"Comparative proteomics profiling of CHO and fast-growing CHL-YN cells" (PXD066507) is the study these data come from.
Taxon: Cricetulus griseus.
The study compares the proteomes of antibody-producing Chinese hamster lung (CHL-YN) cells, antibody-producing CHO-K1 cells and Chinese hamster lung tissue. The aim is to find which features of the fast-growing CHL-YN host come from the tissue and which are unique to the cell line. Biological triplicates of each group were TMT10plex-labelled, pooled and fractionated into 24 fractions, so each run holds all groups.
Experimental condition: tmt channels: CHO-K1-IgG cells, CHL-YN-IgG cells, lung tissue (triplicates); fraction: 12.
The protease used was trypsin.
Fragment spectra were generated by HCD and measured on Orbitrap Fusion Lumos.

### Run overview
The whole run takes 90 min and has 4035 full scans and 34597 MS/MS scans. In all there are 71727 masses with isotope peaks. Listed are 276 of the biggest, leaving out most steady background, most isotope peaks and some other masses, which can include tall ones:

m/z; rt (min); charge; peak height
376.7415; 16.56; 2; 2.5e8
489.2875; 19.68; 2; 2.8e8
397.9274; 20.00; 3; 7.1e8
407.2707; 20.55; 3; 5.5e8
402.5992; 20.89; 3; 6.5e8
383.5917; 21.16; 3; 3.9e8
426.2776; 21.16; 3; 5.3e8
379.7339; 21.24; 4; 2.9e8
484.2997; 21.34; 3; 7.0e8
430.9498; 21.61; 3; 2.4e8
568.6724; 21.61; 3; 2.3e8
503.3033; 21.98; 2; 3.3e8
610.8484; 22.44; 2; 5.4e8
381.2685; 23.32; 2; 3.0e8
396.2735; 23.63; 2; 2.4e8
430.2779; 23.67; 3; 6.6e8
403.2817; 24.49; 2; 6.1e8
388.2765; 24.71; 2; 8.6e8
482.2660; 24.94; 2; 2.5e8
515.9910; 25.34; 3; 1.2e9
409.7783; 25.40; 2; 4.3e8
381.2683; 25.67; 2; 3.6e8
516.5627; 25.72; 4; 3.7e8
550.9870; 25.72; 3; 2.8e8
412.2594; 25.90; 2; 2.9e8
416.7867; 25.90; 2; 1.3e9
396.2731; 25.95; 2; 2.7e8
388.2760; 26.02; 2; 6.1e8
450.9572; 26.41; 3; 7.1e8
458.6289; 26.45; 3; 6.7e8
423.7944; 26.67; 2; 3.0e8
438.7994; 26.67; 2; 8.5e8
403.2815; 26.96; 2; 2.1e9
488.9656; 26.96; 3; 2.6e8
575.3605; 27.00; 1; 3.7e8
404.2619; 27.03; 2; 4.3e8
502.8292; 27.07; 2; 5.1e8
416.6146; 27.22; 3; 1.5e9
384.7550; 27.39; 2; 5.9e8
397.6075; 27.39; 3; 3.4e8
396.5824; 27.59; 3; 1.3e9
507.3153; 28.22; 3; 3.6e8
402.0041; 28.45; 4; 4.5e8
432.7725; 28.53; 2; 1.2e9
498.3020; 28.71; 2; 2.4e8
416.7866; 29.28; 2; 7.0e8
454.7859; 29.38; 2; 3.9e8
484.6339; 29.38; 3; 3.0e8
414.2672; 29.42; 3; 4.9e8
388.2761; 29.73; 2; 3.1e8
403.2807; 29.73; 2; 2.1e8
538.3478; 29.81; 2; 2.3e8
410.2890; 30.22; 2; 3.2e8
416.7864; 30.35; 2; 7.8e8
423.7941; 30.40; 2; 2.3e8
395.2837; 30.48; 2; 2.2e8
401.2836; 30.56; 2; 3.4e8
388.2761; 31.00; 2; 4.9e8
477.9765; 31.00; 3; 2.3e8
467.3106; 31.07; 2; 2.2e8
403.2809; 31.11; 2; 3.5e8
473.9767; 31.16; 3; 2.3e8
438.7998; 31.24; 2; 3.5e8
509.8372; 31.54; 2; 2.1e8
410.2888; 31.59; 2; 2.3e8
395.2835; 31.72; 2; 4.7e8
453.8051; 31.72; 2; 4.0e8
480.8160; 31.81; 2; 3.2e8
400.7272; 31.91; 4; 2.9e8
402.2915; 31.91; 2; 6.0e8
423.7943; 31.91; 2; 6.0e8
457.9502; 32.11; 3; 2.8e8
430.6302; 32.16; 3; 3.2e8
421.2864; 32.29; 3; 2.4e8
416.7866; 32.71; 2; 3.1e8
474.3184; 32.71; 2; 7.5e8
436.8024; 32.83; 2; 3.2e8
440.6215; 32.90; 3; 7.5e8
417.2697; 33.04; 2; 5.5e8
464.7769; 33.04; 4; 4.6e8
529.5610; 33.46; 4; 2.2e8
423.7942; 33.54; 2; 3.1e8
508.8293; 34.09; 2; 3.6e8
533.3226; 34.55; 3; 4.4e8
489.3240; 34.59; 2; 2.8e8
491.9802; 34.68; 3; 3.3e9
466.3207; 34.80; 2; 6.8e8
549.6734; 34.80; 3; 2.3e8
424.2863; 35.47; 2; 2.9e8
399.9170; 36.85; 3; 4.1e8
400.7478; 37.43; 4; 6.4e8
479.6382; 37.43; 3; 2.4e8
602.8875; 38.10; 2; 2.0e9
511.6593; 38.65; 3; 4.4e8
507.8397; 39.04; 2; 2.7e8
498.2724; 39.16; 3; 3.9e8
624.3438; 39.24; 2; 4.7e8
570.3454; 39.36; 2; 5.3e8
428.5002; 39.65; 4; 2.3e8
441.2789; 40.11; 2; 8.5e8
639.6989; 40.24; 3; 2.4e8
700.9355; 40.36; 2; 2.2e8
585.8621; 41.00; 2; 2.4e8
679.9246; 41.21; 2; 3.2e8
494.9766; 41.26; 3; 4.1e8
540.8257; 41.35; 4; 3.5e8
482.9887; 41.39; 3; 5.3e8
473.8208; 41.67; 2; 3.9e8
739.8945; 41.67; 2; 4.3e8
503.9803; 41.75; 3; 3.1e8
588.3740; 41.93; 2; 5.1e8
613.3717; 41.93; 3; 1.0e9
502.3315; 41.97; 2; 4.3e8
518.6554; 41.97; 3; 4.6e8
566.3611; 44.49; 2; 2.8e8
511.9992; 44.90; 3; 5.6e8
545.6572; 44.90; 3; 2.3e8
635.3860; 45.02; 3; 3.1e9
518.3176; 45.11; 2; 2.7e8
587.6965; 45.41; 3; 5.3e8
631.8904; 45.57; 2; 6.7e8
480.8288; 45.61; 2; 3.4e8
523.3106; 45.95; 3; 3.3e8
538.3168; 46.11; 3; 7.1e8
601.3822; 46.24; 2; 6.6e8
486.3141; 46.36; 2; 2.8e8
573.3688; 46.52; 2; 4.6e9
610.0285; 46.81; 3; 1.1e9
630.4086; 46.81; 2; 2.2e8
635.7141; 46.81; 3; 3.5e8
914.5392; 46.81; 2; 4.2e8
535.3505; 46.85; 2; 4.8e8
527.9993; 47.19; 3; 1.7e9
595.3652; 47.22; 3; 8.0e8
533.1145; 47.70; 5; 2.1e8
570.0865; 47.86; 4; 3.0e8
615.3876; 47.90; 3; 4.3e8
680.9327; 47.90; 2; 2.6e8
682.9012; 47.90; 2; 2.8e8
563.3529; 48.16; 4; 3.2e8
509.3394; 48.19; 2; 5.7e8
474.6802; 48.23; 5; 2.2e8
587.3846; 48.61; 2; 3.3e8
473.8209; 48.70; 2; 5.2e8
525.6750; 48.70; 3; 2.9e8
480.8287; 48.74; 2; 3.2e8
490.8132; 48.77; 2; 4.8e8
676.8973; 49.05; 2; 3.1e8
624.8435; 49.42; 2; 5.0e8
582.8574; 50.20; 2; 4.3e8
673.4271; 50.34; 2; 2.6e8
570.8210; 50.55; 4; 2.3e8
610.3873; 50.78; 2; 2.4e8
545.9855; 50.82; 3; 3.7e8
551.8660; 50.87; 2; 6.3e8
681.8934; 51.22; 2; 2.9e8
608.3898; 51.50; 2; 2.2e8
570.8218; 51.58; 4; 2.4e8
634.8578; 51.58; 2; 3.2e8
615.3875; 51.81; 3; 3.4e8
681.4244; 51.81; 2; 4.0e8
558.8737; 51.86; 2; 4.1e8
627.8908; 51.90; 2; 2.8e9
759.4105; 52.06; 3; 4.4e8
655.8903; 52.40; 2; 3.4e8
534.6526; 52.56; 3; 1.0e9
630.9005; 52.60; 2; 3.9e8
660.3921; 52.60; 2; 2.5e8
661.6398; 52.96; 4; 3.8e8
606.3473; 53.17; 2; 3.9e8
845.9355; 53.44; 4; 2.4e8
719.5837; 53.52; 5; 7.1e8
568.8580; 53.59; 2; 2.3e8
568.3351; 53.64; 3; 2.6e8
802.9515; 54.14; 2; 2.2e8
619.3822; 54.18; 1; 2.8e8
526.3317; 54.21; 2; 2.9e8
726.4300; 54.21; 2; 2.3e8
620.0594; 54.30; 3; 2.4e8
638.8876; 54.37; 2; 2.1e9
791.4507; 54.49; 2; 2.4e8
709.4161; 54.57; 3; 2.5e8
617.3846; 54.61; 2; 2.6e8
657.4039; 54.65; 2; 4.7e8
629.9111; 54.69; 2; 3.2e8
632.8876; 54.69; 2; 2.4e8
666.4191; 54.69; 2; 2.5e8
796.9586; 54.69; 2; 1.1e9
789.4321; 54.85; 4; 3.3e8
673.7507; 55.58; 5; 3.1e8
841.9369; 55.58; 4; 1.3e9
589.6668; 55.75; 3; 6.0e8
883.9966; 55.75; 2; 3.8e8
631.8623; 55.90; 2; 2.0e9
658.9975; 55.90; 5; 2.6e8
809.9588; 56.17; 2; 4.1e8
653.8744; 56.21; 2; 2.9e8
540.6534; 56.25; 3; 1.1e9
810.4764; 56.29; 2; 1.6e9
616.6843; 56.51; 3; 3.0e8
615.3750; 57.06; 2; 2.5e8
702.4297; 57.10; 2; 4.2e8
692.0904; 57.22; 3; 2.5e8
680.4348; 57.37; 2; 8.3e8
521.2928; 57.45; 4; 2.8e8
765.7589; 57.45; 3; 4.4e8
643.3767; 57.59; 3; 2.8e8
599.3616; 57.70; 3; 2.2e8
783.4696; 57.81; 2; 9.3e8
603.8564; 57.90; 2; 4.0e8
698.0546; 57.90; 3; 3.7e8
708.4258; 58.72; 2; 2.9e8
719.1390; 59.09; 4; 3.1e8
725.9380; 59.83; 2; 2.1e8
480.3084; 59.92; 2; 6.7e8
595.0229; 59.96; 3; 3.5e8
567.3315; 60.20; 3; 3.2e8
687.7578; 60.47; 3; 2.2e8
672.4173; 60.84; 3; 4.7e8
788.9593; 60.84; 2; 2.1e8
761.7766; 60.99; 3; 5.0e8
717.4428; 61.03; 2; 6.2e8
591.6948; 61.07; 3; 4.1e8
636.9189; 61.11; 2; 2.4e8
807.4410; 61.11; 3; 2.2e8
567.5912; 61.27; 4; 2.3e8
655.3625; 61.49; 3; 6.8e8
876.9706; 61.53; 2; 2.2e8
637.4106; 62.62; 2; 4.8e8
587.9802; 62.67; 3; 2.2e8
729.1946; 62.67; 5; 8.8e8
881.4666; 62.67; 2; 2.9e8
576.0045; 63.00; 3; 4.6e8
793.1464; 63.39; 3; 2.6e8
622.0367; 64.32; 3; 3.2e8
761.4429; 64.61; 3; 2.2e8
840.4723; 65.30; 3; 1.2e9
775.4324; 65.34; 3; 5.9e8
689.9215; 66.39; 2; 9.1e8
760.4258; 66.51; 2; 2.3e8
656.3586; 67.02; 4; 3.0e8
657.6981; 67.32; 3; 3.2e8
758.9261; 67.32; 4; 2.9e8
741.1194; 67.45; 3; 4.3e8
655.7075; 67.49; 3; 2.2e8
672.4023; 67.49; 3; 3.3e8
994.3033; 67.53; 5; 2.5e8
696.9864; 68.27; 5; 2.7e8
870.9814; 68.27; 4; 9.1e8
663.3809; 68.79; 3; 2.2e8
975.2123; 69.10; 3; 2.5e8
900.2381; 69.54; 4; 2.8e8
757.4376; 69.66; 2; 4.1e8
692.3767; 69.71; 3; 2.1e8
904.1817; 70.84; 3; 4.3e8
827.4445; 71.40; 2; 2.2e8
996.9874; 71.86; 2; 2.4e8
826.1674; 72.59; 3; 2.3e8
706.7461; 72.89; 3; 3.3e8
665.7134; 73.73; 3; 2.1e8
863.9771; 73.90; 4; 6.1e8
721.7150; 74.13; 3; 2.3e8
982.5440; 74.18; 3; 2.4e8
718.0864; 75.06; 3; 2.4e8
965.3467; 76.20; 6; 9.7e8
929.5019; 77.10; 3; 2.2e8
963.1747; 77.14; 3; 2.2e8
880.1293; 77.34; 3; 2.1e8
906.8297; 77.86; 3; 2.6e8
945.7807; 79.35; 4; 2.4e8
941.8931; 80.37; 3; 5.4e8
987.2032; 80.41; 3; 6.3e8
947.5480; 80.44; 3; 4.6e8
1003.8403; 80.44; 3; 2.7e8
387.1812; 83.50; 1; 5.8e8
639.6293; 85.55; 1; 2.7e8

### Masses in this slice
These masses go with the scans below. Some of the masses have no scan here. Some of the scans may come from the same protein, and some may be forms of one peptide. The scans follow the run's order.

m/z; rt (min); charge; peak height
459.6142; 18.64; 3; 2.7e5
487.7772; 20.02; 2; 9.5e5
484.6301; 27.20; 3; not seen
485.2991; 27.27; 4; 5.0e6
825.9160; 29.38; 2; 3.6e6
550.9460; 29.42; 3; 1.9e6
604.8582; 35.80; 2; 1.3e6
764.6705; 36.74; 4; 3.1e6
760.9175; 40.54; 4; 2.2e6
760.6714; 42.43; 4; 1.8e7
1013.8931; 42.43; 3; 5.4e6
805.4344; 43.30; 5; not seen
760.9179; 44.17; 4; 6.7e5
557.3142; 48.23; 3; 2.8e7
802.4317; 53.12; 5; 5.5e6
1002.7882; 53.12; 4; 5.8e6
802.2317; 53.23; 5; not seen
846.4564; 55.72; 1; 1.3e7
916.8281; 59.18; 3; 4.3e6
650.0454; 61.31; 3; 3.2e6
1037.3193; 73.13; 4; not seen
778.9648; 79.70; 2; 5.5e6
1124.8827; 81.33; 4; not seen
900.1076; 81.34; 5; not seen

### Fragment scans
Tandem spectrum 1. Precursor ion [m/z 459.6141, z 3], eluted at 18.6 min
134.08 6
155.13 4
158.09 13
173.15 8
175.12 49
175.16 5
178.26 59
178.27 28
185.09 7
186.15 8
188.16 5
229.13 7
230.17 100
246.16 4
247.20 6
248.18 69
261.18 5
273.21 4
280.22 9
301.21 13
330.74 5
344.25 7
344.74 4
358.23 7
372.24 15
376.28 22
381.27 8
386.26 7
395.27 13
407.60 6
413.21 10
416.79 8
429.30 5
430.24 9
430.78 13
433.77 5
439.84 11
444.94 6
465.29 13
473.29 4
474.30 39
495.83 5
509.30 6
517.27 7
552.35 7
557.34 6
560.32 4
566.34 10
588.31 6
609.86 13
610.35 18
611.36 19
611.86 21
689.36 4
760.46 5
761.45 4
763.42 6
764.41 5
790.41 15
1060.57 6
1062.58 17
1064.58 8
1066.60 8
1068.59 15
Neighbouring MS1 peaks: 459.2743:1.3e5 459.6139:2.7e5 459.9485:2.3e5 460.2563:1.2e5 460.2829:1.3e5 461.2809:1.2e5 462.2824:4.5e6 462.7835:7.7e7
Fragment annotation:
175.12: y(1)
246.16: y(2)
430.24: y(4)
517.27: y(5)
588.31: y(6)
689.36: y(7)
790.41: y(8)
344.74: b(2) 2+
395.27: b(3) 2+
430.78: b(4) 2+
474.30: b(5) 2+
566.34: b(7) 2+
158.09: y(1)-NH3
229.13: y(2)-NH3
413.21: y(4)-NH3
386.26: b(3)-H2O 2+
465.29: b(5)-H2O 2+
557.34: b(7)-H2O 2+
230.17: whole tag
Sequence: [TMT6plex]-K[TMT6plex]TTASPSAR
Conf.: 99%

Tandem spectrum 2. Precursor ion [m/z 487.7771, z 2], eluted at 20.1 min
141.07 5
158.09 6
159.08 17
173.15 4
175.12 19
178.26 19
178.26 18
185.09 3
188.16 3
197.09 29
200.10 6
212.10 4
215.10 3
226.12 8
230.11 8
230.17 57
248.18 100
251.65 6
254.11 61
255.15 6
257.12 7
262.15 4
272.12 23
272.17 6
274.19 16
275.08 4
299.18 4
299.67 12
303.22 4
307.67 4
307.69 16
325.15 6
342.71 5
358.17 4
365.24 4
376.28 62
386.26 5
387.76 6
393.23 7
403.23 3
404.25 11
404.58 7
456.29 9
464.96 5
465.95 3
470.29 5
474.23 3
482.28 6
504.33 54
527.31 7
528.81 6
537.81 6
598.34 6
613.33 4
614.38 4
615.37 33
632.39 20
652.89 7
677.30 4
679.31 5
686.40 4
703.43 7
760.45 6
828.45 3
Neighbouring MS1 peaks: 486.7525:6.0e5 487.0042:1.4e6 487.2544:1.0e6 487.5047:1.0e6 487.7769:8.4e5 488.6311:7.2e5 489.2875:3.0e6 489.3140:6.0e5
Fragment annotation:
376.28: y(1)
504.33: y(2)
632.39: y(3)
703.43: y(4)
760.45: y(5)
215.10: b(2)
272.12: b(3)
614.38: y(3)-H2O
615.37: y(3)-NH3
686.40: y(4)-NH3
197.09: b(2)-H2O
254.11: b(3)-H2O
325.15: b(4)-H2O
212.10: TGA-H2O internal
230.11: TGA internal
257.12: GAQ internal
358.17: TGAQ internal
230.17: whole tag
Sequence: [Acetyl]-ATGAQQK[TMT6plex]
Conf.: 99%

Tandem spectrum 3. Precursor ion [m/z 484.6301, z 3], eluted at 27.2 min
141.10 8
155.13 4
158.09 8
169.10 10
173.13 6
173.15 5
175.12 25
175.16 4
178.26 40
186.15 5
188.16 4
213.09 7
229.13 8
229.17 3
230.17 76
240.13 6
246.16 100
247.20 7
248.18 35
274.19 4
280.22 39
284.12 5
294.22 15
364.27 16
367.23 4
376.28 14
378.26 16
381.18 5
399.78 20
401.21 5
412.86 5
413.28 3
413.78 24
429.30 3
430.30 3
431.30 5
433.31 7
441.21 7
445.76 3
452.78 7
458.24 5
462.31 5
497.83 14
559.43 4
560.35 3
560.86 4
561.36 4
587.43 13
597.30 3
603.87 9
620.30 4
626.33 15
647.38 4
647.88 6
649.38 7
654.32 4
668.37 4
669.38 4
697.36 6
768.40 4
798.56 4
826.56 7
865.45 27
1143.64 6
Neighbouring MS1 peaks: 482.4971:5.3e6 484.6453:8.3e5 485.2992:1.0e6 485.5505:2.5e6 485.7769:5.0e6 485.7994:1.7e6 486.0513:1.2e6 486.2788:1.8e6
Fragment annotation:
175.12: y(1)
246.16: y(2)
458.24: y(4)
626.33: y(6)
697.36: y(7)
768.40: y(8)
865.45: y(9)
587.43: b(1)
294.22: b(1) 2+
378.26: b(3) 2+
826.56: b(4)
413.78: b(4) 2+
462.31: b(5) 2+
497.83: b(6) 2+
603.87: b(8) 2+
158.09: y(1)-NH3
229.13: y(2)-NH3
441.21: y(4)-NH3
559.43: a(1)
798.56: a(4)
141.10: PA-CO internal
169.10: PA internal
213.09: PD internal
240.13: PAA internal
284.12: APD internal
381.18: PAPD internal
230.17: whole tag
Sequence: [TMT6plex]-K[TMT6plex]PAAPAPDAR
Conf.: 99%

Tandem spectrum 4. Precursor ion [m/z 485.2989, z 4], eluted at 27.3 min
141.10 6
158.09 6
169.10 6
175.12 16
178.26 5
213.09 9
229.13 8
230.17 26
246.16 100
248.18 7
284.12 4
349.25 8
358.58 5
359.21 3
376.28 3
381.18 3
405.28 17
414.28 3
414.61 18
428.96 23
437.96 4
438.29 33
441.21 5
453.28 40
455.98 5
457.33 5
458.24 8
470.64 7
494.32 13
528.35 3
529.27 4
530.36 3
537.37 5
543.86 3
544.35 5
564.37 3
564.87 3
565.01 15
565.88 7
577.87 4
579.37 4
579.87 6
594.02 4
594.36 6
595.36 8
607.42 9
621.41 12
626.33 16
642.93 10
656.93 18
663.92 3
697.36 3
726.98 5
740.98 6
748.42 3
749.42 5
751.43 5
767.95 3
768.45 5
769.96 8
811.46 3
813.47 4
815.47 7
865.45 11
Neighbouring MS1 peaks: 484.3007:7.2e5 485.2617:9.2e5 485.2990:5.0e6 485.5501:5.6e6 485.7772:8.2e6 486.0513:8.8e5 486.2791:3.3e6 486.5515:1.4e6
Relative to scan 3, this peptide measures about 486.30 Da heavier. Recurring here: that scan's y(1), y(2), y(4), y(6), y(7) and y(9). Shifted by that mass, divided by the ion's charge: that scan's b(1) 2+ to 537.37 (b(3) 2+ here), b(3) 2+ to 621.41 (b(5) 2+ here), b(4) 2+ to 656.93 (b(6) 2+ here), b(6) 2+ to 740.98 (b(8) 2+ here).
Fragment annotation:
175.12: y(1)
246.16: y(2)
458.24: y(4)
529.27: y(5)
626.33: y(6)
697.36: y(7)
865.45: y(9)
359.21: b(1)
537.37: b(3) 2+
358.58: b(3) 3+
621.41: b(5) 2+
414.61: b(5) 3+
656.93: b(6) 2+
438.29: b(6) 3+
470.64: b(7) 3+
740.98: b(8) 2+
494.32: b(8) 3+
565.01: b(10) 3+
158.09: y(1)-NH3
229.13: y(2)-NH3
441.21: y(4)-NH3
141.10: PA-CO internal
169.10: PA internal
213.09: PD internal
284.12: APD internal
381.18: PAPD internal
230.17: whole tag
Sequence: [TMT6plex]-EK[TMT6plex]K[TMT6plex]PAAPAPDAR
Conf.: 99%

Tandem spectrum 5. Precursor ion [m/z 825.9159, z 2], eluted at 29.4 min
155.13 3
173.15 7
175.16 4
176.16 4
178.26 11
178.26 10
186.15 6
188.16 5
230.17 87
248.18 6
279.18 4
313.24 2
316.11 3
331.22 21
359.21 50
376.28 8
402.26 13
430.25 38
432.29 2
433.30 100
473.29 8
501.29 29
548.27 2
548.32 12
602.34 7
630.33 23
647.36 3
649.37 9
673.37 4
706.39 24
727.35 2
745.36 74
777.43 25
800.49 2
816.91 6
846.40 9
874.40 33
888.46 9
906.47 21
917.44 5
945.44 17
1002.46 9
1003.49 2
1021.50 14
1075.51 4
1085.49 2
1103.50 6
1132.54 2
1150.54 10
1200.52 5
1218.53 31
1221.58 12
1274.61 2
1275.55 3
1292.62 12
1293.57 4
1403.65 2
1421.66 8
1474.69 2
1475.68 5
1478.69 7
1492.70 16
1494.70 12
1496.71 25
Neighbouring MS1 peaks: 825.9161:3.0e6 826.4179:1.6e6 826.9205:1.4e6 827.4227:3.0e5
Fragment annotation:
376.28: y(1)
433.30: y(2)
548.32: y(3)
649.37: y(4)
706.39: y(5)
777.43: y(6)
906.47: y(7)
1021.50: y(8)
1150.54: y(9)
1221.58: y(10)
1292.62: y(11)
359.21: b(1)
430.25: b(2)
501.29: b(3)
630.33: b(4)
745.36: b(5)
874.40: b(6)
945.44: b(7)
1002.46: b(8)
1103.50: b(9)
1218.53: b(10)
1275.55: b(11)
888.46: y(7)-H2O
1003.49: y(8)-H2O
1132.54: y(9)-H2O
1274.61: y(11)-H2O
727.35: b(5)-H2O
1085.49: b(9)-H2O
1200.52: b(10)-H2O
331.22: a(1)
402.26: a(2)
473.29: a(3)
602.34: a(4)
846.40: a(6)
917.44: a(7)
1075.51: a(9)
816.91: prec-H2O 2+
316.11: AED internal
230.17: whole tag
Sequence: [TMT6plex]-EAAEDEAGTDGK[TMT6plex]
Conf.: 99%

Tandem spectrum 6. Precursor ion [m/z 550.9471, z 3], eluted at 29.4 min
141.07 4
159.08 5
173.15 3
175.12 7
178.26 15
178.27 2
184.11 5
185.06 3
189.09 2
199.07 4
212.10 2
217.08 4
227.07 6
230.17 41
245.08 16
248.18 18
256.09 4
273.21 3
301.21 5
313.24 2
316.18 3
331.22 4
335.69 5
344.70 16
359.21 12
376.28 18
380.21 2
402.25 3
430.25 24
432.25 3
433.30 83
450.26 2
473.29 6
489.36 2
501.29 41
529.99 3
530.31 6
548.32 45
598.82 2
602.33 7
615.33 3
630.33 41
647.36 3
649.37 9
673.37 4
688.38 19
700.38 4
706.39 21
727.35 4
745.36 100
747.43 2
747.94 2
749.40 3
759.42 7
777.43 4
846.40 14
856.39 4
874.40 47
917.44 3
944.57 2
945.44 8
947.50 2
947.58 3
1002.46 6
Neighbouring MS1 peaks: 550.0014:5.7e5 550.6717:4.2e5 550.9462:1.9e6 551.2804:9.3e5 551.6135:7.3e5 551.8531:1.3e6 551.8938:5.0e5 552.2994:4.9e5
Same neutral mass as scan 5, at another charge and at about the same time. Shared peaks include scan 5's b(7), b(8), y(1), y(2), y(3), y(4), y(5) and y(6).
Fragment annotation:
376.28: y(1)
433.30: y(2)
548.32: y(3)
649.37: y(4)
706.39: y(5)
777.43: y(6)
359.21: b(1)
430.25: b(2)
501.29: b(3)
630.33: b(4)
745.36: b(5)
874.40: b(6)
945.44: b(7)
1002.46: b(8)
530.31: y(3)-H2O
316.18: y(4)-H2O 2+
688.38: y(5)-H2O
344.70: y(5)-H2O 2+
759.42: y(6)-H2O
380.21: y(6)-H2O 2+
727.35: b(5)-H2O
856.39: b(6)-H2O
331.22: a(1)
473.29: a(3)
602.33: a(4)
846.40: a(6)
917.44: a(7)
141.07: GT-H2O internal
159.08: GT internal
189.09: TD-CO internal
199.07: TD-H2O internal
217.08: TD internal
227.07: ED-H2O internal
245.08: ED internal
230.17: whole tag
Sequence: [TMT6plex]-EAAEDEAGTDGK[TMT6plex]
Conf.: 99%

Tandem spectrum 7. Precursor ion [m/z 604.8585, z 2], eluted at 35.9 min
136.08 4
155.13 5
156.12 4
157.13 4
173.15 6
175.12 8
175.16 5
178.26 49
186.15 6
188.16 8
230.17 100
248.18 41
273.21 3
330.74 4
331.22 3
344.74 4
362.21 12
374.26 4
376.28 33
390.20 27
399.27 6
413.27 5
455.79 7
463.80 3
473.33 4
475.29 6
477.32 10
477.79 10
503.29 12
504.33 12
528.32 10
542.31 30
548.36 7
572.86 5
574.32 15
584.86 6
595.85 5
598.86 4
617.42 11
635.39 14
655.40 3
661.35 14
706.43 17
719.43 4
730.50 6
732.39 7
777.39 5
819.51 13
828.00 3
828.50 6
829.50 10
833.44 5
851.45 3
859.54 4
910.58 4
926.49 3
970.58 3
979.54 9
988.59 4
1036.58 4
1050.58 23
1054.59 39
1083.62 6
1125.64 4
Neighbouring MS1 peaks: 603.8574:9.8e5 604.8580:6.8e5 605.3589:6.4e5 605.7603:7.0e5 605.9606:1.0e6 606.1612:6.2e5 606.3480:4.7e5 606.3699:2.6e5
Fragment annotation:
376.28: y(1)
477.32: y(2)
548.36: y(3)
635.39: y(4)
706.43: y(5)
819.51: y(6)
390.20: b(1)
503.29: b(2)
574.32: b(3)
661.35: b(4)
732.39: b(5)
833.44: b(6)
362.21: a(1)
475.29: a(2)
595.85: prec-H2O 2+
230.17: whole tag
Sequence: [TMT6plex]-C[Carbamidomethyl]LASATK[TMT6plex]
Conf.: 99%

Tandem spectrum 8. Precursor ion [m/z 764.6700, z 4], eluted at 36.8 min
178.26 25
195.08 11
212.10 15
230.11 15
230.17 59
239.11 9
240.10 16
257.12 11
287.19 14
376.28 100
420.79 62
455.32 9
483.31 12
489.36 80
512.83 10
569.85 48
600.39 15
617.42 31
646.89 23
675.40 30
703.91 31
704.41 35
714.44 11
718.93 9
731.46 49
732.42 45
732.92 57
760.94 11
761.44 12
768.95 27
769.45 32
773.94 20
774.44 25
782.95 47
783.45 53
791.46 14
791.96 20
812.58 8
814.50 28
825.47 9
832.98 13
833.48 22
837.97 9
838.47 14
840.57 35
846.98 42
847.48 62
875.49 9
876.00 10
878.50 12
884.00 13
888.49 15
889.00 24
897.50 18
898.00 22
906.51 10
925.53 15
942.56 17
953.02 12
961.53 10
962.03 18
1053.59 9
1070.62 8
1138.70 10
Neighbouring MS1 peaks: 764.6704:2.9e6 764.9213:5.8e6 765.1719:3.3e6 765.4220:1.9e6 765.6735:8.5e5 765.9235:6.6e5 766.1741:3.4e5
Fragment annotation:
376.28: y(1)
489.36: y(2)
617.42: y(3)
731.46: y(4)
878.50: y(5)
287.19: b(1)
483.31: b(3)
840.57: b(4)
420.79: b(4) 2+
512.83: b(6) 2+
1138.70: b(8)
569.85: b(8) 2+
646.89: b(10) 2+
675.40: b(11) 2+
703.91: b(12) 2+
732.42: b(13) 2+
782.95: b(14) 2+
846.98: b(15) 2+
897.50: b(16) 2+
961.53: b(17) 2+
600.39: y(3)-NH3
714.44: y(4)-NH3
814.50: y(5)-CH4SO
942.56: y(6)-CH4SO
1070.62: y(7)-CH4SO
773.94: b(14)-H2O 2+
837.97: b(15)-H2O 2+
888.49: b(16)-H2O 2+
953.02: b(17)-NH3 2+
455.32: a(3)
812.58: a(4)
212.10: GGP internal
230.11: TQ internal
257.12: QQ internal
230.17: whole tag
704.41: b(12) 2+ 13C
732.92: b(13) 2+ 13C
774.44: b(14)-H2O 2+ 13C
783.45: b(14) 2+ 13C
838.47: b(15)-H2O 2+ 13C
847.48: b(15) 2+ 13C
889.00: b(16)-H2O 2+ 13C
898.00: b(16) 2+ 13C
962.03: b(17) 2+ 13C
Sequence: [TMT6plex]-GPVK[TMT6plex]PSGGPGGGGTQTQQQM[Oxidation]NQLK[TMT6plex]
Conf.: 99%

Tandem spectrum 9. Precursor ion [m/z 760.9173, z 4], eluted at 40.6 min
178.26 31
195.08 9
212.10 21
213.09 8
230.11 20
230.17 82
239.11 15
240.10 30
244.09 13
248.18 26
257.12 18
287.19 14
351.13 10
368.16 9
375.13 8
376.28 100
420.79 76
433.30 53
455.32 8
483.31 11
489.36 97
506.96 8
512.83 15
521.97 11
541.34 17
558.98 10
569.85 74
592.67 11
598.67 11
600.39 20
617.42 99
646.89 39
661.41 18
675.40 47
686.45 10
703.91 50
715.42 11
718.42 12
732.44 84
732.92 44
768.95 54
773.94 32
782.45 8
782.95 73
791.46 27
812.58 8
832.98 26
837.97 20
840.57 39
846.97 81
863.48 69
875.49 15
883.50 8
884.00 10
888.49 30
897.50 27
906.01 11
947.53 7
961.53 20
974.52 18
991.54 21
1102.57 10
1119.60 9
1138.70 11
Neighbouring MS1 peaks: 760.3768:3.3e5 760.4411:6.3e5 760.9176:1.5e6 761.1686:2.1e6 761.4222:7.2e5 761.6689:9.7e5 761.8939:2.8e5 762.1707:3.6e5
Against scan 8, the neutral mass is about 15.01 Da lighter. Shared peaks include scan 8's b(12) 2+, b(14) 2+, b(15) 2+, b(16) 2+, b(17) 2+, y(1), y(2) and y(3). Shifted by that mass: that scan's y(5) to 863.48.
Fragment annotation:
376.28: y(1)
489.36: y(2)
617.42: y(3)
732.44: y(4)
863.48: y(5)
991.54: y(6)
1119.60: y(7)
287.19: b(1)
483.31: b(3)
840.57: b(4)
420.79: b(4) 2+
512.83: b(6) 2+
541.34: b(7) 2+
1138.70: b(8)
569.85: b(8) 2+
646.89: b(10) 2+
675.40: b(11) 2+
703.91: b(12) 2+
782.95: b(14) 2+
846.97: b(15) 2+
897.50: b(16) 2+
961.53: b(17) 2+
600.39: y(3)-NH3
715.42: y(4)-NH3
974.52: y(6)-NH3
1102.57: y(7)-NH3
773.94: b(14)-H2O 2+
837.97: b(15)-H2O 2+
888.49: b(16)-H2O 2+
455.32: a(3)
812.58: a(4)
212.10: GGP internal
230.11: TQ internal
244.09: N[Deamidated]Q internal
257.12: QQ internal
375.13: QMN[Deamidated] internal
230.17: whole tag
Sequence: [TMT6plex]-GPVK[TMT6plex]PSGGPGGGGTQTQQQMN[Deamidated]QLK[TMT6plex]
Conf.: 99%

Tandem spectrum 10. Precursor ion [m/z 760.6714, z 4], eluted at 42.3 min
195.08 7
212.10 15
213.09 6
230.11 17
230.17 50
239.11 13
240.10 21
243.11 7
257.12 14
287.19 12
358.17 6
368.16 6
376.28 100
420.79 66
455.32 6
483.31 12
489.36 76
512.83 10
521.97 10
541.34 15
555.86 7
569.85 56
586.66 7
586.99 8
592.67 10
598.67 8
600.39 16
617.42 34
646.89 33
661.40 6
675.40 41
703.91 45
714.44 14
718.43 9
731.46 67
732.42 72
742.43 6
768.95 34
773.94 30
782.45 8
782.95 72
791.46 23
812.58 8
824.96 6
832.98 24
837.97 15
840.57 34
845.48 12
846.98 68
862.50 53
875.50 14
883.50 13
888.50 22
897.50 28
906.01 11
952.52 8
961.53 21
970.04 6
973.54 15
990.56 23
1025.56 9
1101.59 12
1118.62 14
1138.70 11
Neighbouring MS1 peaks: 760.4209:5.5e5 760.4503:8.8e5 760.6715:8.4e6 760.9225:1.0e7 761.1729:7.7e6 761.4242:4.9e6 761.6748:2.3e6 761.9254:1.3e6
Relative to scan 9, the neutral mass is about 0.98 Da lighter. The peaks in common include scan 9's b(12) 2+, b(14) 2+, b(15) 2+, b(16) 2+, b(17) 2+, y(1), y(2) and y(3). Shifted by that mass: scan 9's y(4) to 731.46, y(5) to 862.50, y(6) to 990.56, y(7) to 1118.62.
Fragment annotation:
376.28: y(1)
489.36: y(2)
617.42: y(3)
731.46: y(4)
862.50: y(5)
990.56: y(6)
1118.62: y(7)
287.19: b(1)
483.31: b(3)
840.57: b(4)
420.79: b(4) 2+
512.83: b(6) 2+
541.34: b(7) 2+
1138.70: b(8)
569.85: b(8) 2+
646.89: b(10) 2+
675.40: b(11) 2+
703.91: b(12) 2+
732.42: b(13) 2+
782.95: b(14) 2+
846.98: b(15) 2+
897.50: b(16) 2+
961.53: b(17) 2+
1025.56: b(18) 2+
600.39: y(3)-NH3
714.44: y(4)-NH3
845.48: y(5)-NH3
973.54: y(6)-NH3
1101.59: y(7)-NH3
773.94: b(14)-H2O 2+
837.97: b(15)-H2O 2+
888.50: b(16)-H2O 2+
952.52: b(17)-H2O 2+
455.32: a(3)
812.58: a(4)
212.10: GGP internal
230.11: TQ internal
243.11: NQ internal
257.12: QQ internal
358.17: QTQ internal
230.17: whole tag
Sequence: [TMT6plex]-GPVK[TMT6plex]PSGGPGGGGTQTQQQMNQLK[TMT6plex]
Conf.: 99%

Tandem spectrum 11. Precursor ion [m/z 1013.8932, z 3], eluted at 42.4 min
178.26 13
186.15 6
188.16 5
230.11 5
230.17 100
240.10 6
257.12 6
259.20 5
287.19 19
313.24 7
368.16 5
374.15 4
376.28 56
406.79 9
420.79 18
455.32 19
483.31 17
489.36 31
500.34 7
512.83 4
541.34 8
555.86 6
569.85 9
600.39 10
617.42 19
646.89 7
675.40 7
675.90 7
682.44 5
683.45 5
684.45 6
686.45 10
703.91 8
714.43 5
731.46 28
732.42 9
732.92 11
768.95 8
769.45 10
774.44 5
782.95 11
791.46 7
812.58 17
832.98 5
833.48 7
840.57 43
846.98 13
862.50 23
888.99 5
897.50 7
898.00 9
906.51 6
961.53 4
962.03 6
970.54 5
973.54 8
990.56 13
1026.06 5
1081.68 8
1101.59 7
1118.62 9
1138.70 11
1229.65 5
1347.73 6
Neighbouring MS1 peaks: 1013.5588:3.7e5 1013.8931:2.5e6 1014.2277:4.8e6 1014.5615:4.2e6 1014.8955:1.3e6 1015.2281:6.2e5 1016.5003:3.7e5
Same neutral mass as scan 10, in a different charge state and at about the same time. Shared peaks include scan 10's b(17) 2+, y(1), y(2), y(3), y(4), y(5), y(6) and y(7).
Fragment annotation:
376.28: y(1)
489.36: y(2)
617.42: y(3)
731.46: y(4)
862.50: y(5)
990.56: y(6)
1118.62: y(7)
1347.73: y(9)
287.19: b(1)
483.31: b(3)
840.57: b(4)
420.79: b(4) 2+
512.83: b(6) 2+
1081.68: b(7)
541.34: b(7) 2+
1138.70: b(8)
569.85: b(8) 2+
646.89: b(10) 2+
675.40: b(11) 2+
703.91: b(12) 2+
732.42: b(13) 2+
782.95: b(14) 2+
846.98: b(15) 2+
897.50: b(16) 2+
961.53: b(17) 2+
600.39: y(3)-NH3
714.43: y(4)-NH3
973.54: y(6)-NH3
1101.59: y(7)-NH3
1229.65: y(8)-NH3
888.99: b(16)-NH3 2+
259.20: a(1)
455.32: a(3)
812.58: a(4)
230.11: TQ internal
257.12: QQ internal
374.15: QMN internal
230.17: whole tag
675.90: b(11) 2+ 13C
732.92: b(13) 2+ 13C
898.00: b(16) 2+ 13C
962.03: b(17) 2+ 13C
Sequence: [TMT6plex]-GPVK[TMT6plex]PSGGPGGGGTQTQQQMNQLK[TMT6plex]
Conf.: 99%

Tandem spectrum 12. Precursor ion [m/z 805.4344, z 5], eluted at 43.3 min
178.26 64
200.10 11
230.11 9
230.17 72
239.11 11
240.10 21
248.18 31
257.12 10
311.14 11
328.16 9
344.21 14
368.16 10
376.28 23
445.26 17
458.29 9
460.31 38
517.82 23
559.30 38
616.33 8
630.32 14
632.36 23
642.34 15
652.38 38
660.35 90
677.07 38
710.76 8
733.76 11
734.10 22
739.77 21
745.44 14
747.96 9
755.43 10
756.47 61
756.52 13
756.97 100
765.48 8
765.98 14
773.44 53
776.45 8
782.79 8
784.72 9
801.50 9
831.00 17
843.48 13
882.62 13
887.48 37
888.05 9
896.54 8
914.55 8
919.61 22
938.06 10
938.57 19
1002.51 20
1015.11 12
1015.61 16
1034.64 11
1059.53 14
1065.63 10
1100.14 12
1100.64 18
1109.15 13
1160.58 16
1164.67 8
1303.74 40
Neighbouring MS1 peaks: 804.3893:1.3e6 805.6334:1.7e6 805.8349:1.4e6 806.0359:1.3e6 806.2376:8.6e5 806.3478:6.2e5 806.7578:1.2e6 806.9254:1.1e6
Fragment annotation:
376.28: y(1)
919.61: y(3)
460.31: y(3) 2+
1034.64: y(4)
517.82: y(4) 2+
1303.74: y(7)
652.38: y(7) 2+
831.00: y(8) 2+
938.06: y(10) 2+
344.21: b(1)
445.26: b(2)
559.30: b(3)
660.35: b(4)
773.44: b(5)
887.48: b(6)
1015.11: y(12)-H2O 2+
1015.61: y(12)-NH3 2+
642.34: b(4)-H2O
755.43: b(5)-H2O
632.36: a(4)
745.44: a(5)
328.16: QQA internal
230.17: whole tag
938.57: y(10) 2+ 13C
Sequence: [TMT6plex]-NTNTINNGTQQQAQSM[Oxidation]TATIK[TMT6plex]PGDDWK[TMT6plex]K[TMT6plex]
Conf.: 90%

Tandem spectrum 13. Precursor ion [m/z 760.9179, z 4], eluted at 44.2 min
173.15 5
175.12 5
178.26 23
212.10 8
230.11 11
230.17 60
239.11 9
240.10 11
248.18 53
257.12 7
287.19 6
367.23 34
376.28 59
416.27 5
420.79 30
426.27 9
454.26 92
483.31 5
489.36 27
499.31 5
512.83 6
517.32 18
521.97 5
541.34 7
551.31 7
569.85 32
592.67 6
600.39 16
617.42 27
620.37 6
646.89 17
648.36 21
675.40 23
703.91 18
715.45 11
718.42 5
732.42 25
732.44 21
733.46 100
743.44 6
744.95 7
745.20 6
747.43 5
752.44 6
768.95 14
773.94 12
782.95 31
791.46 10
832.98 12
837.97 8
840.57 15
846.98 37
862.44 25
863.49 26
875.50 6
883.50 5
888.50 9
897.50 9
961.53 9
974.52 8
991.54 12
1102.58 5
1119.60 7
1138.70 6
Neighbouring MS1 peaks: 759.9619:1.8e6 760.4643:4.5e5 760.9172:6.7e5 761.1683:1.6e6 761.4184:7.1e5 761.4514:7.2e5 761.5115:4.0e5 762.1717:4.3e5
The same precursor as scan 9, but 4 min later. Recurring here: scan 9's b(17) 2+, y(1), y(2), y(3), y(4), y(5), y(6) and y(7).
Fragment annotation:
376.28: y(1)
489.36: y(2)
617.42: y(3)
732.44: y(4)
863.49: y(5)
991.54: y(6)
1119.60: y(7)
287.19: b(1)
483.31: b(3)
840.57: b(4)
420.79: b(4) 2+
512.83: b(6) 2+
541.34: b(7) 2+
1138.70: b(8)
569.85: b(8) 2+
646.89: b(10) 2+
675.40: b(11) 2+
703.91: b(12) 2+
732.42: b(13) 2+
782.95: b(14) 2+
846.98: b(15) 2+
897.50: b(16) 2+
961.53: b(17) 2+
600.39: y(3)-NH3
974.52: y(6)-NH3
1102.58: y(7)-NH3
773.94: b(14)-H2O 2+
837.97: b(15)-H2O 2+
888.50: b(16)-H2O 2+
212.10: GGP internal
230.11: TQ internal
257.12: QQ internal
230.17: whole tag
Sequence: [TMT6plex]-GPVK[TMT6plex]PSGGPGGGGTQTQQQMN[Deamidated]QLK[TMT6plex]
Conf.: 99%

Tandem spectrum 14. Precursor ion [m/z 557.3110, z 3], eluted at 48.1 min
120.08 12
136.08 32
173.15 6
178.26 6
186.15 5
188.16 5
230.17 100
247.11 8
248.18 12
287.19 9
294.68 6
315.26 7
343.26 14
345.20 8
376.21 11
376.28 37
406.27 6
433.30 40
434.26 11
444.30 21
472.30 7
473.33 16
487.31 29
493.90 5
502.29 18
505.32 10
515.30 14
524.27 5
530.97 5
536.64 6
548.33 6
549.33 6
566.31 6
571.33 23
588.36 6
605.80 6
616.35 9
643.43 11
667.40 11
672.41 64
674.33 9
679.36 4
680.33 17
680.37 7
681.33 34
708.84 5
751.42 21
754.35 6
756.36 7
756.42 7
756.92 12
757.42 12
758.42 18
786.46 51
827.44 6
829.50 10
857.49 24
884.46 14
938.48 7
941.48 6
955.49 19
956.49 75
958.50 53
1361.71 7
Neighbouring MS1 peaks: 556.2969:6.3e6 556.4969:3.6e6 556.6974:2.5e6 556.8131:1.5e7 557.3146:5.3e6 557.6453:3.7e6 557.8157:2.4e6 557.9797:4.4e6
Fragment annotation: none made
Sequence: no confident match

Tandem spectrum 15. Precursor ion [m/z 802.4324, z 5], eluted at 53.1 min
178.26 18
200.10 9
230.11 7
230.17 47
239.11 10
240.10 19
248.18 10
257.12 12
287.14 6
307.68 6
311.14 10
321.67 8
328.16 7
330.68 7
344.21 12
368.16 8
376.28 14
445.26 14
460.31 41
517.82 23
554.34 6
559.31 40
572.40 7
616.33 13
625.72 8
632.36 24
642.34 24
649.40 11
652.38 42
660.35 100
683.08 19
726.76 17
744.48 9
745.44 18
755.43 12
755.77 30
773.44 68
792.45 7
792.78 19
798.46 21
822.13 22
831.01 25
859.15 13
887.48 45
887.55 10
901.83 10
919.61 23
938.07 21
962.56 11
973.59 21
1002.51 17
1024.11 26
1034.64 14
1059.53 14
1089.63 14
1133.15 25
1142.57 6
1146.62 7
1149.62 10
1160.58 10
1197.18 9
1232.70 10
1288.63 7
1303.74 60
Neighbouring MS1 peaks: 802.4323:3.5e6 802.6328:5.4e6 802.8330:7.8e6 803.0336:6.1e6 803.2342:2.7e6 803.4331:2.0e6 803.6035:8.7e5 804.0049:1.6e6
Against scan 12, this peptide measures about 15.01 Da lighter. Recurring here: that scan's y(3), y(3) 2+, y(4), y(4) 2+, y(7), y(7) 2+, y(8) 2+ and y(10) 2+.
Fragment annotation:
376.28: y(1)
919.61: y(3)
460.31: y(3) 2+
1034.64: y(4)
517.82: y(4) 2+
1303.74: y(7)
652.38: y(7) 2+
831.01: y(8) 2+
554.34: y(8) 3+
887.55: y(9) 2+
938.07: y(10) 2+
625.72: y(10) 3+
973.59: y(11) 2+
649.40: y(11) 3+
1024.11: y(12) 2+
683.08: y(12) 3+
1089.63: y(13) 2+
726.76: y(13) 3+
1133.15: y(14) 2+
755.77: y(14) 3+
1197.18: y(15) 2+
798.46: y(15) 3+
1232.70: y(16) 2+
822.13: y(16) 3+
344.21: b(1)
445.26: b(2)
559.31: b(3)
660.35: b(4)
773.44: b(5)
887.48: b(6)
1002.51: b(7)
1059.53: b(8)
1160.58: b(9)
1288.63: b(10)
642.34: b(4)-H2O
755.43: b(5)-H2O
1142.57: b(9)-H2O
632.36: a(4)
745.44: a(5)
200.10: QA internal
230.11: TQ internal
257.12: QQ internal
287.14: GTQ internal
328.16: QQA internal
572.40: TIK[TMT6plex] internal
230.17: whole tag
Sequence: [TMT6plex]-NTNTINN[Deamidated]GTQQQAQSMTATIK[TMT6plex]PGDDWK[TMT6plex]K[TMT6plex]
Conf.: 99%

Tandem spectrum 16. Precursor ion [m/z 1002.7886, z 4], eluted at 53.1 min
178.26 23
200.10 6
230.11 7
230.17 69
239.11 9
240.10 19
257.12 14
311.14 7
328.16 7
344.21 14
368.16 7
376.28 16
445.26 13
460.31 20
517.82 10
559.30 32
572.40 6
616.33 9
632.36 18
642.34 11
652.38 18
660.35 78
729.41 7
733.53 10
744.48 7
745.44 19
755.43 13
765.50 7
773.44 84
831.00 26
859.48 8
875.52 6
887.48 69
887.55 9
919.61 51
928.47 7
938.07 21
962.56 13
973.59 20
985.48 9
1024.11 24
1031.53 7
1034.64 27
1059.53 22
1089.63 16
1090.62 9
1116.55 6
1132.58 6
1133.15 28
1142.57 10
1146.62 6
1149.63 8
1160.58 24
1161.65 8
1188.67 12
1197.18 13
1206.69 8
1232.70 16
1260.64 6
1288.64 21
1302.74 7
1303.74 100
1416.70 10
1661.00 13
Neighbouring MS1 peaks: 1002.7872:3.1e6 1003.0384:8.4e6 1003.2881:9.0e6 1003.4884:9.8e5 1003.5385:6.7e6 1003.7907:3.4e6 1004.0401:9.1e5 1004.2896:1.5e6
The same neutral mass as scan 15, at another charge and at about the same time. Shared peaks include that scan's y(9) 2+, y(10) 2+, y(11) 2+, y(12) 2+, y(13) 2+, y(14) 2+, y(15) 2+ and y(16) 2+.
Fragment annotation:
376.28: y(1)
733.53: y(2)
919.61: y(3)
460.31: y(3) 2+
1034.64: y(4)
517.82: y(4) 2+
1206.69: y(6)
1303.74: y(7)
652.38: y(7) 2+
1661.00: y(8)
831.00: y(8) 2+
887.55: y(9) 2+
938.07: y(10) 2+
973.59: y(11) 2+
1024.11: y(12) 2+
1089.63: y(13) 2+
1133.15: y(14) 2+
1197.18: y(15) 2+
1232.70: y(16) 2+
344.21: b(1)
445.26: b(2)
559.30: b(3)
660.35: b(4)
773.44: b(5)
887.48: b(6)
1059.53: b(8)
1160.58: b(9)
1288.64: b(10)
1416.70: b(11)
642.34: b(4)-H2O
755.43: b(5)-H2O
985.48: b(7)-NH3
1142.57: b(9)-H2O
632.36: a(4)
745.44: a(5)
859.48: a(6)
1031.53: a(8)
1132.58: a(9)
1260.64: a(10)
200.10: QA internal
230.11: TQ internal
257.12: QQ internal
328.16: QQA internal
572.40: TIK[TMT6plex] internal
928.47: PGDDWK[TMT6plex] internal
230.17: whole tag
Sequence: [TMT6plex]-NTNTINN[Deamidated]GTQQQAQSMTATIK[TMT6plex]PGDDWK[TMT6plex]K[TMT6plex]
Conf.: 98%

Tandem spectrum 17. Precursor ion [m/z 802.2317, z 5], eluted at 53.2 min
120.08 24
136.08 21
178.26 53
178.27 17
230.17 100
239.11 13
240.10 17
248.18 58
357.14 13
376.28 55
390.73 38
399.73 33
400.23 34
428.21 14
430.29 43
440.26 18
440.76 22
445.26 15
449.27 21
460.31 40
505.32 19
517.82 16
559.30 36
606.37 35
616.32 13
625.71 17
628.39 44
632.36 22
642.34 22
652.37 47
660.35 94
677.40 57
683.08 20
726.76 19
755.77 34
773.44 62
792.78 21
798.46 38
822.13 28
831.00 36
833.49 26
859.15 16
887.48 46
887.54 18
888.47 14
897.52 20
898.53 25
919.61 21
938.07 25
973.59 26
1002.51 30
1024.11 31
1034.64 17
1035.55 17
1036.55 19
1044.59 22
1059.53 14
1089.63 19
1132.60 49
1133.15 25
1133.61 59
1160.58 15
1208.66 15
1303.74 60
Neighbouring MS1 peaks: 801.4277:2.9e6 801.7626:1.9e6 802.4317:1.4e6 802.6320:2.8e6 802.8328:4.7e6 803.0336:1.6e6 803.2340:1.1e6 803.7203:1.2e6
Compared with scan 16, this peptide measures about 1.00 Da lighter. Recurring here: that scan's y(7) 2+, y(8) 2+, y(9) 2+, y(10) 2+, y(11) 2+, y(12) 2+, y(13) 2+ and y(14) 2+.
Fragment annotation:
376.28: y(1)
919.61: y(3)
460.31: y(3) 2+
1034.64: y(4)
517.82: y(4) 2+
1303.74: y(7)
652.37: y(7) 2+
831.00: y(8) 2+
887.54: y(9) 2+
938.07: y(10) 2+
625.71: y(10) 3+
973.59: y(11) 2+
1024.11: y(12) 2+
683.08: y(12) 3+
1089.63: y(13) 2+
726.76: y(13) 3+
1133.15: y(14) 2+
755.77: y(14) 3+
798.46: y(15) 3+
822.13: y(16) 3+
445.26: b(2)
559.30: b(3)
660.35: b(4)
773.44: b(5)
887.48: b(6)
642.34: b(4)-H2O
632.36: a(4)
230.17: whole tag
Sequence: [TMT6plex]-NTNTINNGTQQQAQSMTATIK[TMT6plex]PGDDWK[TMT6plex]K[TMT6plex]
Conf.: 99%

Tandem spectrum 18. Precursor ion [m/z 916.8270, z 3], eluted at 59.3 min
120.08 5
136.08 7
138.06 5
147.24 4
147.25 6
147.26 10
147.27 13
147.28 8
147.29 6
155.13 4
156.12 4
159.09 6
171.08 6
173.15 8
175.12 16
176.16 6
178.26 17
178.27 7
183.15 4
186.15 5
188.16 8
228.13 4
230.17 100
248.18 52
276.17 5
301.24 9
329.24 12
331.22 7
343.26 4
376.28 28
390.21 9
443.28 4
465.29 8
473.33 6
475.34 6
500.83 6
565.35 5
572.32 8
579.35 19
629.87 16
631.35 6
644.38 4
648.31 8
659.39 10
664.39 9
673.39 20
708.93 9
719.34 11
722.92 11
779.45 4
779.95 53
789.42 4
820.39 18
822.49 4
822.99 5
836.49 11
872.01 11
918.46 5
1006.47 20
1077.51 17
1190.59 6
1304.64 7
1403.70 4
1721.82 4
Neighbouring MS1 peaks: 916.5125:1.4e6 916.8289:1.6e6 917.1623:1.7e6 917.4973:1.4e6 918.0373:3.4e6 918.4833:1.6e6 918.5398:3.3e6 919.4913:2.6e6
Fragment annotation:
175.12: y(1)
276.17: y(2)
390.21: y(3)
648.31: y(6)
719.34: y(7)
820.39: y(8)
1006.47: y(9)
1077.51: y(10)
1190.59: y(11)
1304.64: y(12)
1403.70: y(13)
329.24: b(1)
443.28: b(2)
572.32: b(3)
465.29: b(4) 2+
579.35: b(6) 2+
629.87: b(7) 2+
673.39: b(8) 2+
722.92: b(9) 2+
779.95: b(10) 2+
836.49: b(11) 2+
872.01: b(12) 2+
664.39: b(8)-H2O 2+
301.24: a(1)
228.13: NL internal
159.09: imm. W
230.17: whole tag
Sequence: [TMT6plex]-VNEK[TMT6plex]VETSVNLAWTAGSNNTR
Conf.: 99%

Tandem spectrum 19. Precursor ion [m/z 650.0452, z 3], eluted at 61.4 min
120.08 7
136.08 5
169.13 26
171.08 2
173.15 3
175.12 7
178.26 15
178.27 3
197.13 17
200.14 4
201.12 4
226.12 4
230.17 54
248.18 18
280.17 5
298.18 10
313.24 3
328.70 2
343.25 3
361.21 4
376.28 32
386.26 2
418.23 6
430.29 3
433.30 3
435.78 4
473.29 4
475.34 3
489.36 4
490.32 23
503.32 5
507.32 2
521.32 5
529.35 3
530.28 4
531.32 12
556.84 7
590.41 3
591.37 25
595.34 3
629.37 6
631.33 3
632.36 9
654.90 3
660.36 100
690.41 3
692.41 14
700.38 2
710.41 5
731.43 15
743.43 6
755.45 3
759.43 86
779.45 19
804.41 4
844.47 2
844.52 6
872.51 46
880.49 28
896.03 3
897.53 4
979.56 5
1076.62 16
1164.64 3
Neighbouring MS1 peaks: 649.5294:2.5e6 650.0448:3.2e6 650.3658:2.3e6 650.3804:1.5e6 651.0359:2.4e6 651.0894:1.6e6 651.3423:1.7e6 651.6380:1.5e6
Fragment annotation:
376.28: y(1)
490.32: y(2)
591.37: y(3)
692.41: y(4)
779.45: y(5)
880.49: y(6)
979.56: y(7)
1076.62: y(8)
361.21: b(1)
418.23: b(2)
531.32: b(3)
660.36: b(4)
759.43: b(5)
872.51: b(6)
473.29: y(2)-NH3
503.32: a(3)
632.36: a(4)
731.43: a(5)
844.52: a(6)
169.13: PV-CO internal
197.13: PV internal
201.12: VT internal
280.17: PVT-H2O internal
298.18: PVT internal
230.17: whole tag
Sequence: [TMT6plex]-MGLEVIPVTSTTNK[TMT6plex]
Conf.: 99%

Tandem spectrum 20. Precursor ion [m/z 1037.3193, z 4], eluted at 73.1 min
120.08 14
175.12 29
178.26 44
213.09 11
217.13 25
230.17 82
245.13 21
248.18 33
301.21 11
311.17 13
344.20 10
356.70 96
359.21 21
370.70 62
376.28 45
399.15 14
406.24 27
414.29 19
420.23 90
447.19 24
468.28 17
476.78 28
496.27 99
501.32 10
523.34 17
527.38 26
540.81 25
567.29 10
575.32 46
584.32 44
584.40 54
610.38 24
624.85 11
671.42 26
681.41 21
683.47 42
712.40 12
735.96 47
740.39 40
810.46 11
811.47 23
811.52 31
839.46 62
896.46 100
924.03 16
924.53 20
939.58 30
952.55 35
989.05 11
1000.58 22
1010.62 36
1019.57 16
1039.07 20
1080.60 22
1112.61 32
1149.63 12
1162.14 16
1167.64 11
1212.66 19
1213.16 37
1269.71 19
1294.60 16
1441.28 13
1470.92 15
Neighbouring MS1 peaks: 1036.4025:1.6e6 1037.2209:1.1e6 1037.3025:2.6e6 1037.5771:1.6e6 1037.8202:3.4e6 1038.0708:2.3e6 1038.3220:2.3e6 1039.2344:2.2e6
Fragment annotation:
175.12: y(1)
501.32: y(4)
671.42: y(6)
1000.58: y(9)
1470.92: y(11)
735.96: y(11) 2+
924.03: y(15) 2+
1039.07: y(17) 2+
1112.61: y(18) 2+
1162.14: y(19) 2+
1212.66: y(20) 2+
359.21: b(1)
496.27: b(2)
740.39: b(4)
370.70: b(4) 2+
839.46: b(5)
420.23: b(5) 2+
952.55: b(6)
476.78: b(6) 2+
1080.60: b(7)
540.81: b(7) 2+
1167.64: b(8)
584.32: b(8) 2+
575.32: b(3)-H2O
1149.63: b(8)-H2O
624.85: b(9)-H2O 2+
468.28: a(2)
712.40: a(4)
811.47: a(5)
217.13: PF-CO internal
245.13: PF internal
344.20: PFV internal
120.08: imm. F
230.17: whole tag
924.53: y(15) 2+ 13C
1213.16: y(20) 2+ 13C
Sequence: [TMT6plex]-EHPFVLQSVGGQTLTVFTESSSDK[TMT6plex]LSLEGIVVQR
Conf.: 99%

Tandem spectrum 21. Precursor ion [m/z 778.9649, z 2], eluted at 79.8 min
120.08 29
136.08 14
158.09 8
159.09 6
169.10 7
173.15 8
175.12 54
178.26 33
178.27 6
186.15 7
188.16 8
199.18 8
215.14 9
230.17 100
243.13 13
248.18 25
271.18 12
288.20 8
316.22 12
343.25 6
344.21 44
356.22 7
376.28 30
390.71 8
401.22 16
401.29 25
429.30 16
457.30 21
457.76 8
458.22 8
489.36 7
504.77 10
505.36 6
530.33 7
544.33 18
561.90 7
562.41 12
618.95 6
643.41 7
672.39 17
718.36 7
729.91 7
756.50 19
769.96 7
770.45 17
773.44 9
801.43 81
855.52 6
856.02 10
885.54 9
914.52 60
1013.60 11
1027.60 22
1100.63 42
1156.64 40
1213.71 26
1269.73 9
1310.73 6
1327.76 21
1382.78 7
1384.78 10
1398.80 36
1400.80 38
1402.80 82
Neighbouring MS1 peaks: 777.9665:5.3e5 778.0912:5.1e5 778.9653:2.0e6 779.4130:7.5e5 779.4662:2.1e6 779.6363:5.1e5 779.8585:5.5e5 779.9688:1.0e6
Fragment annotation:
175.12: y(1)
288.20: y(2)
401.29: y(3)
530.33: y(4)
643.41: y(5)
756.50: y(6)
885.54: y(7)
1013.60: y(8)
1100.63: y(9)
1213.71: y(10)
344.21: b(1)
457.30: b(2)
544.33: b(3)
672.39: b(4)
801.43: b(5)
914.52: b(6)
1027.60: b(7)
1156.64: b(8)
1269.73: b(9)
158.09: y(1)-NH3
271.18: y(2)-NH3
316.22: a(1)
429.30: a(2)
773.44: a(5)
769.96: prec-H2O 2+
770.45: prec-NH3 2+
215.14: EI-CO internal
243.13: EI internal
356.22: EII internal
458.22: LSQE internal
230.17: whole tag
Sequence: [TMT6plex]-NLSQEIIELLR
Conf.: 99%

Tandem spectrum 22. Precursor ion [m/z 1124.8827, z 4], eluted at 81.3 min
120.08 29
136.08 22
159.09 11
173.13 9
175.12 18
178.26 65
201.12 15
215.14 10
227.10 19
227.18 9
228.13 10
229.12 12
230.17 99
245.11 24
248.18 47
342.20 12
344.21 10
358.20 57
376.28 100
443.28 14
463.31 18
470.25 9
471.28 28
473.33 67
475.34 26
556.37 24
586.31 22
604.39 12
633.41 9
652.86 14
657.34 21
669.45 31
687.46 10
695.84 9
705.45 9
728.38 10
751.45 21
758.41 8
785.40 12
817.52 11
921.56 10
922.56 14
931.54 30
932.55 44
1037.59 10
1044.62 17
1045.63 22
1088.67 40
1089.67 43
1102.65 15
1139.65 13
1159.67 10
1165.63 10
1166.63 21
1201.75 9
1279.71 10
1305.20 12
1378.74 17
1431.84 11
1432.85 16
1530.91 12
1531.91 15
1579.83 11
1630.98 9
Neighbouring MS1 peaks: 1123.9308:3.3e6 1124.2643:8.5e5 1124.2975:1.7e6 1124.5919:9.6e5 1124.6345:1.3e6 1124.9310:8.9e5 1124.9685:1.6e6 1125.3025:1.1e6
Fragment annotation:
376.28: y(1)
473.33: y(2)
687.46: y(4)
470.25: b(6) 2+
1579.83: b(12)
1139.65: b(16) 2+
669.45: y(4)-H2O
120.08: imm. F
230.17: whole tag
Sequence: [TMT6plex]-VDHVQMIVLDEADK[TMT6plex]LLSQDFVQIMEDIILTLPK[TMT6plex]
Conf.: 60%
Other possibilities: other 40%

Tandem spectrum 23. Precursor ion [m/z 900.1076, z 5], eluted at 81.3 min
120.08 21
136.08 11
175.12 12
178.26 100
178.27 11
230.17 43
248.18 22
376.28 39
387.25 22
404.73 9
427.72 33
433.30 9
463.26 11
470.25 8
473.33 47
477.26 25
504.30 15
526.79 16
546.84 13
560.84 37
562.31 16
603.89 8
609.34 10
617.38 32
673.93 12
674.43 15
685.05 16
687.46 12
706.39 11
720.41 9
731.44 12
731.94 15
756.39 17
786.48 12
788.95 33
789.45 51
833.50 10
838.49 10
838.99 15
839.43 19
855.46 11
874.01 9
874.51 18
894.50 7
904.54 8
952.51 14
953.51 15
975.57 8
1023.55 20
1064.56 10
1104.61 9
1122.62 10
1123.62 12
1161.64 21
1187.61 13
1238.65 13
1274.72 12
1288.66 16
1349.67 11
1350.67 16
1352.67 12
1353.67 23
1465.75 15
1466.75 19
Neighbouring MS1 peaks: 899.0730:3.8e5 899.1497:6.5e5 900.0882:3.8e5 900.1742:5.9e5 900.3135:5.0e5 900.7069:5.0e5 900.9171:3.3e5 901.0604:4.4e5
Fragment annotation:
376.28: y(1)
473.33: y(2)
687.46: y(4)
404.73: b(5) 2+
470.25: b(6) 2+
526.79: b(7) 2+
839.43: b(13)-NH3 2+
120.08: imm. F
230.17: whole tag
Sequence: [TMT6plex]-VDHVQMIVLDEADK[TMT6plex]LLSQDFVQIMEDIILTLPK[TMT6plex]
Conf.: 60%
Other possibilities: other 40%

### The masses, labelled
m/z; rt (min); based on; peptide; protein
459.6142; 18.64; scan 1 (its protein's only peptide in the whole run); [TMT6plex]-K[TMT6plex]TTASPSAR; Rabgap1 (rests on one peptide)
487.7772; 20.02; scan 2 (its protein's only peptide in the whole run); [Acetyl]-ATGAQQK[TMT6plex]; Slc25a33 (rests on one peptide)
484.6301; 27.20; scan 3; [TMT6plex]-K[TMT6plex]PAAPAPDAR; Putative small subunit processome component 20 like protein (A0A061IKS1)
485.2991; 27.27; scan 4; [TMT6plex]-EK[TMT6plex]K[TMT6plex]PAAPAPDAR; Putative small subunit processome component 20 like protein (A0A061IKS1)
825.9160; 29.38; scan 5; [TMT6plex]-EAAEDEAGTDGK[TMT6plex]; Putative small subunit processome component 20 like protein (A0A061IKS1)
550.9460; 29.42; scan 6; [TMT6plex]-EAAEDEAGTDGK[TMT6plex]; Putative small subunit processome component 20 like protein (A0A061IKS1)
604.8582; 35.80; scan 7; [TMT6plex]-C[Carbamidomethyl]LASATK[TMT6plex]; Putative small subunit processome component 20 like protein (A0A061IKS1)
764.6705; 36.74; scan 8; [TMT6plex]-GPVK[TMT6plex]PSGGPGGGGTQTQQQM[Oxidation]NQLK[TMT6plex]; Ddx6
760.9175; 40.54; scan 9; [TMT6plex]-GPVK[TMT6plex]PSGGPGGGGTQTQQQMN[Deamidated]QLK[TMT6plex]; Ddx6
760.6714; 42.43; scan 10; [TMT6plex]-GPVK[TMT6plex]PSGGPGGGGTQTQQQMNQLK[TMT6plex]; Ddx6
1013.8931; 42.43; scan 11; [TMT6plex]-GPVK[TMT6plex]PSGGPGGGGTQTQQQMNQLK[TMT6plex]; Ddx6
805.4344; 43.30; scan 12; [TMT6plex]-NTNTINNGTQQQAQSM[Oxidation]TATIK[TMT6plex]PGDDWK[TMT6plex]K[TMT6plex]; Ddx6
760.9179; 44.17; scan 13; [TMT6plex]-GPVK[TMT6plex]PSGGPGGGGTQTQQQMN[Deamidated]QLK[TMT6plex]; Ddx6
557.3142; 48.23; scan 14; unknown; -
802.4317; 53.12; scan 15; [TMT6plex]-NTNTINN[Deamidated]GTQQQAQSMTATIK[TMT6plex]PGDDWK[TMT6plex]K[TMT6plex]; Ddx6
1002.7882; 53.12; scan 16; [TMT6plex]-NTNTINN[Deamidated]GTQQQAQSMTATIK[TMT6plex]PGDDWK[TMT6plex]K[TMT6plex]; Ddx6
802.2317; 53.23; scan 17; [TMT6plex]-NTNTINNGTQQQAQSMTATIK[TMT6plex]PGDDWK[TMT6plex]K[TMT6plex]; Ddx6
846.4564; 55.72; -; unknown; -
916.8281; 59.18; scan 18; [TMT6plex]-VNEK[TMT6plex]VETSVNLAWTAGSNNTR; Vdac3
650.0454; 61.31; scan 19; [TMT6plex]-MGLEVIPVTSTTNK[TMT6plex]; Fip1l1
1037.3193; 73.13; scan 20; [TMT6plex]-EHPFVLQSVGGQTLTVFTESSSDK[TMT6plex]LSLEGIVVQR; Gtf2f2
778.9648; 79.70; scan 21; [TMT6plex]-NLSQEIIELLR; Putative small subunit processome component 20 like protein (A0A061IKS1)
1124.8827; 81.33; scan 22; [TMT6plex]-VDHVQMIVLDEADK[TMT6plex]LLSQDFVQIMEDIILTLPK[TMT6plex] (uncertain); Ddx6, if the peptide is right
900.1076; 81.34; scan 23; [TMT6plex]-VDHVQMIVLDEADK[TMT6plex]LLSQDFVQIMEDIILTLPK[TMT6plex] (uncertain); Ddx6, if the peptide is right

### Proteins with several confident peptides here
- Scans 3, 4, 5, 6, 7 and 21: 5 peptides of Putative small subunit processome component 20 like protein (H671_1g1908, A0A061IKS1). These scans cover residues 1799-1805, 2046-2057, 2599-2610 and 2699-2709 of its 2793 residues.
- Scans 8, 9, 10, 11, 12, 13, 15, 16 and 17: 2 peptides of Probable ATP-dependent RNA helicase DDX6 (Ddx6, G3I5T3). These scans cover residues 23-74 of its 483 residues. Scans 22 and 23 may belong here too.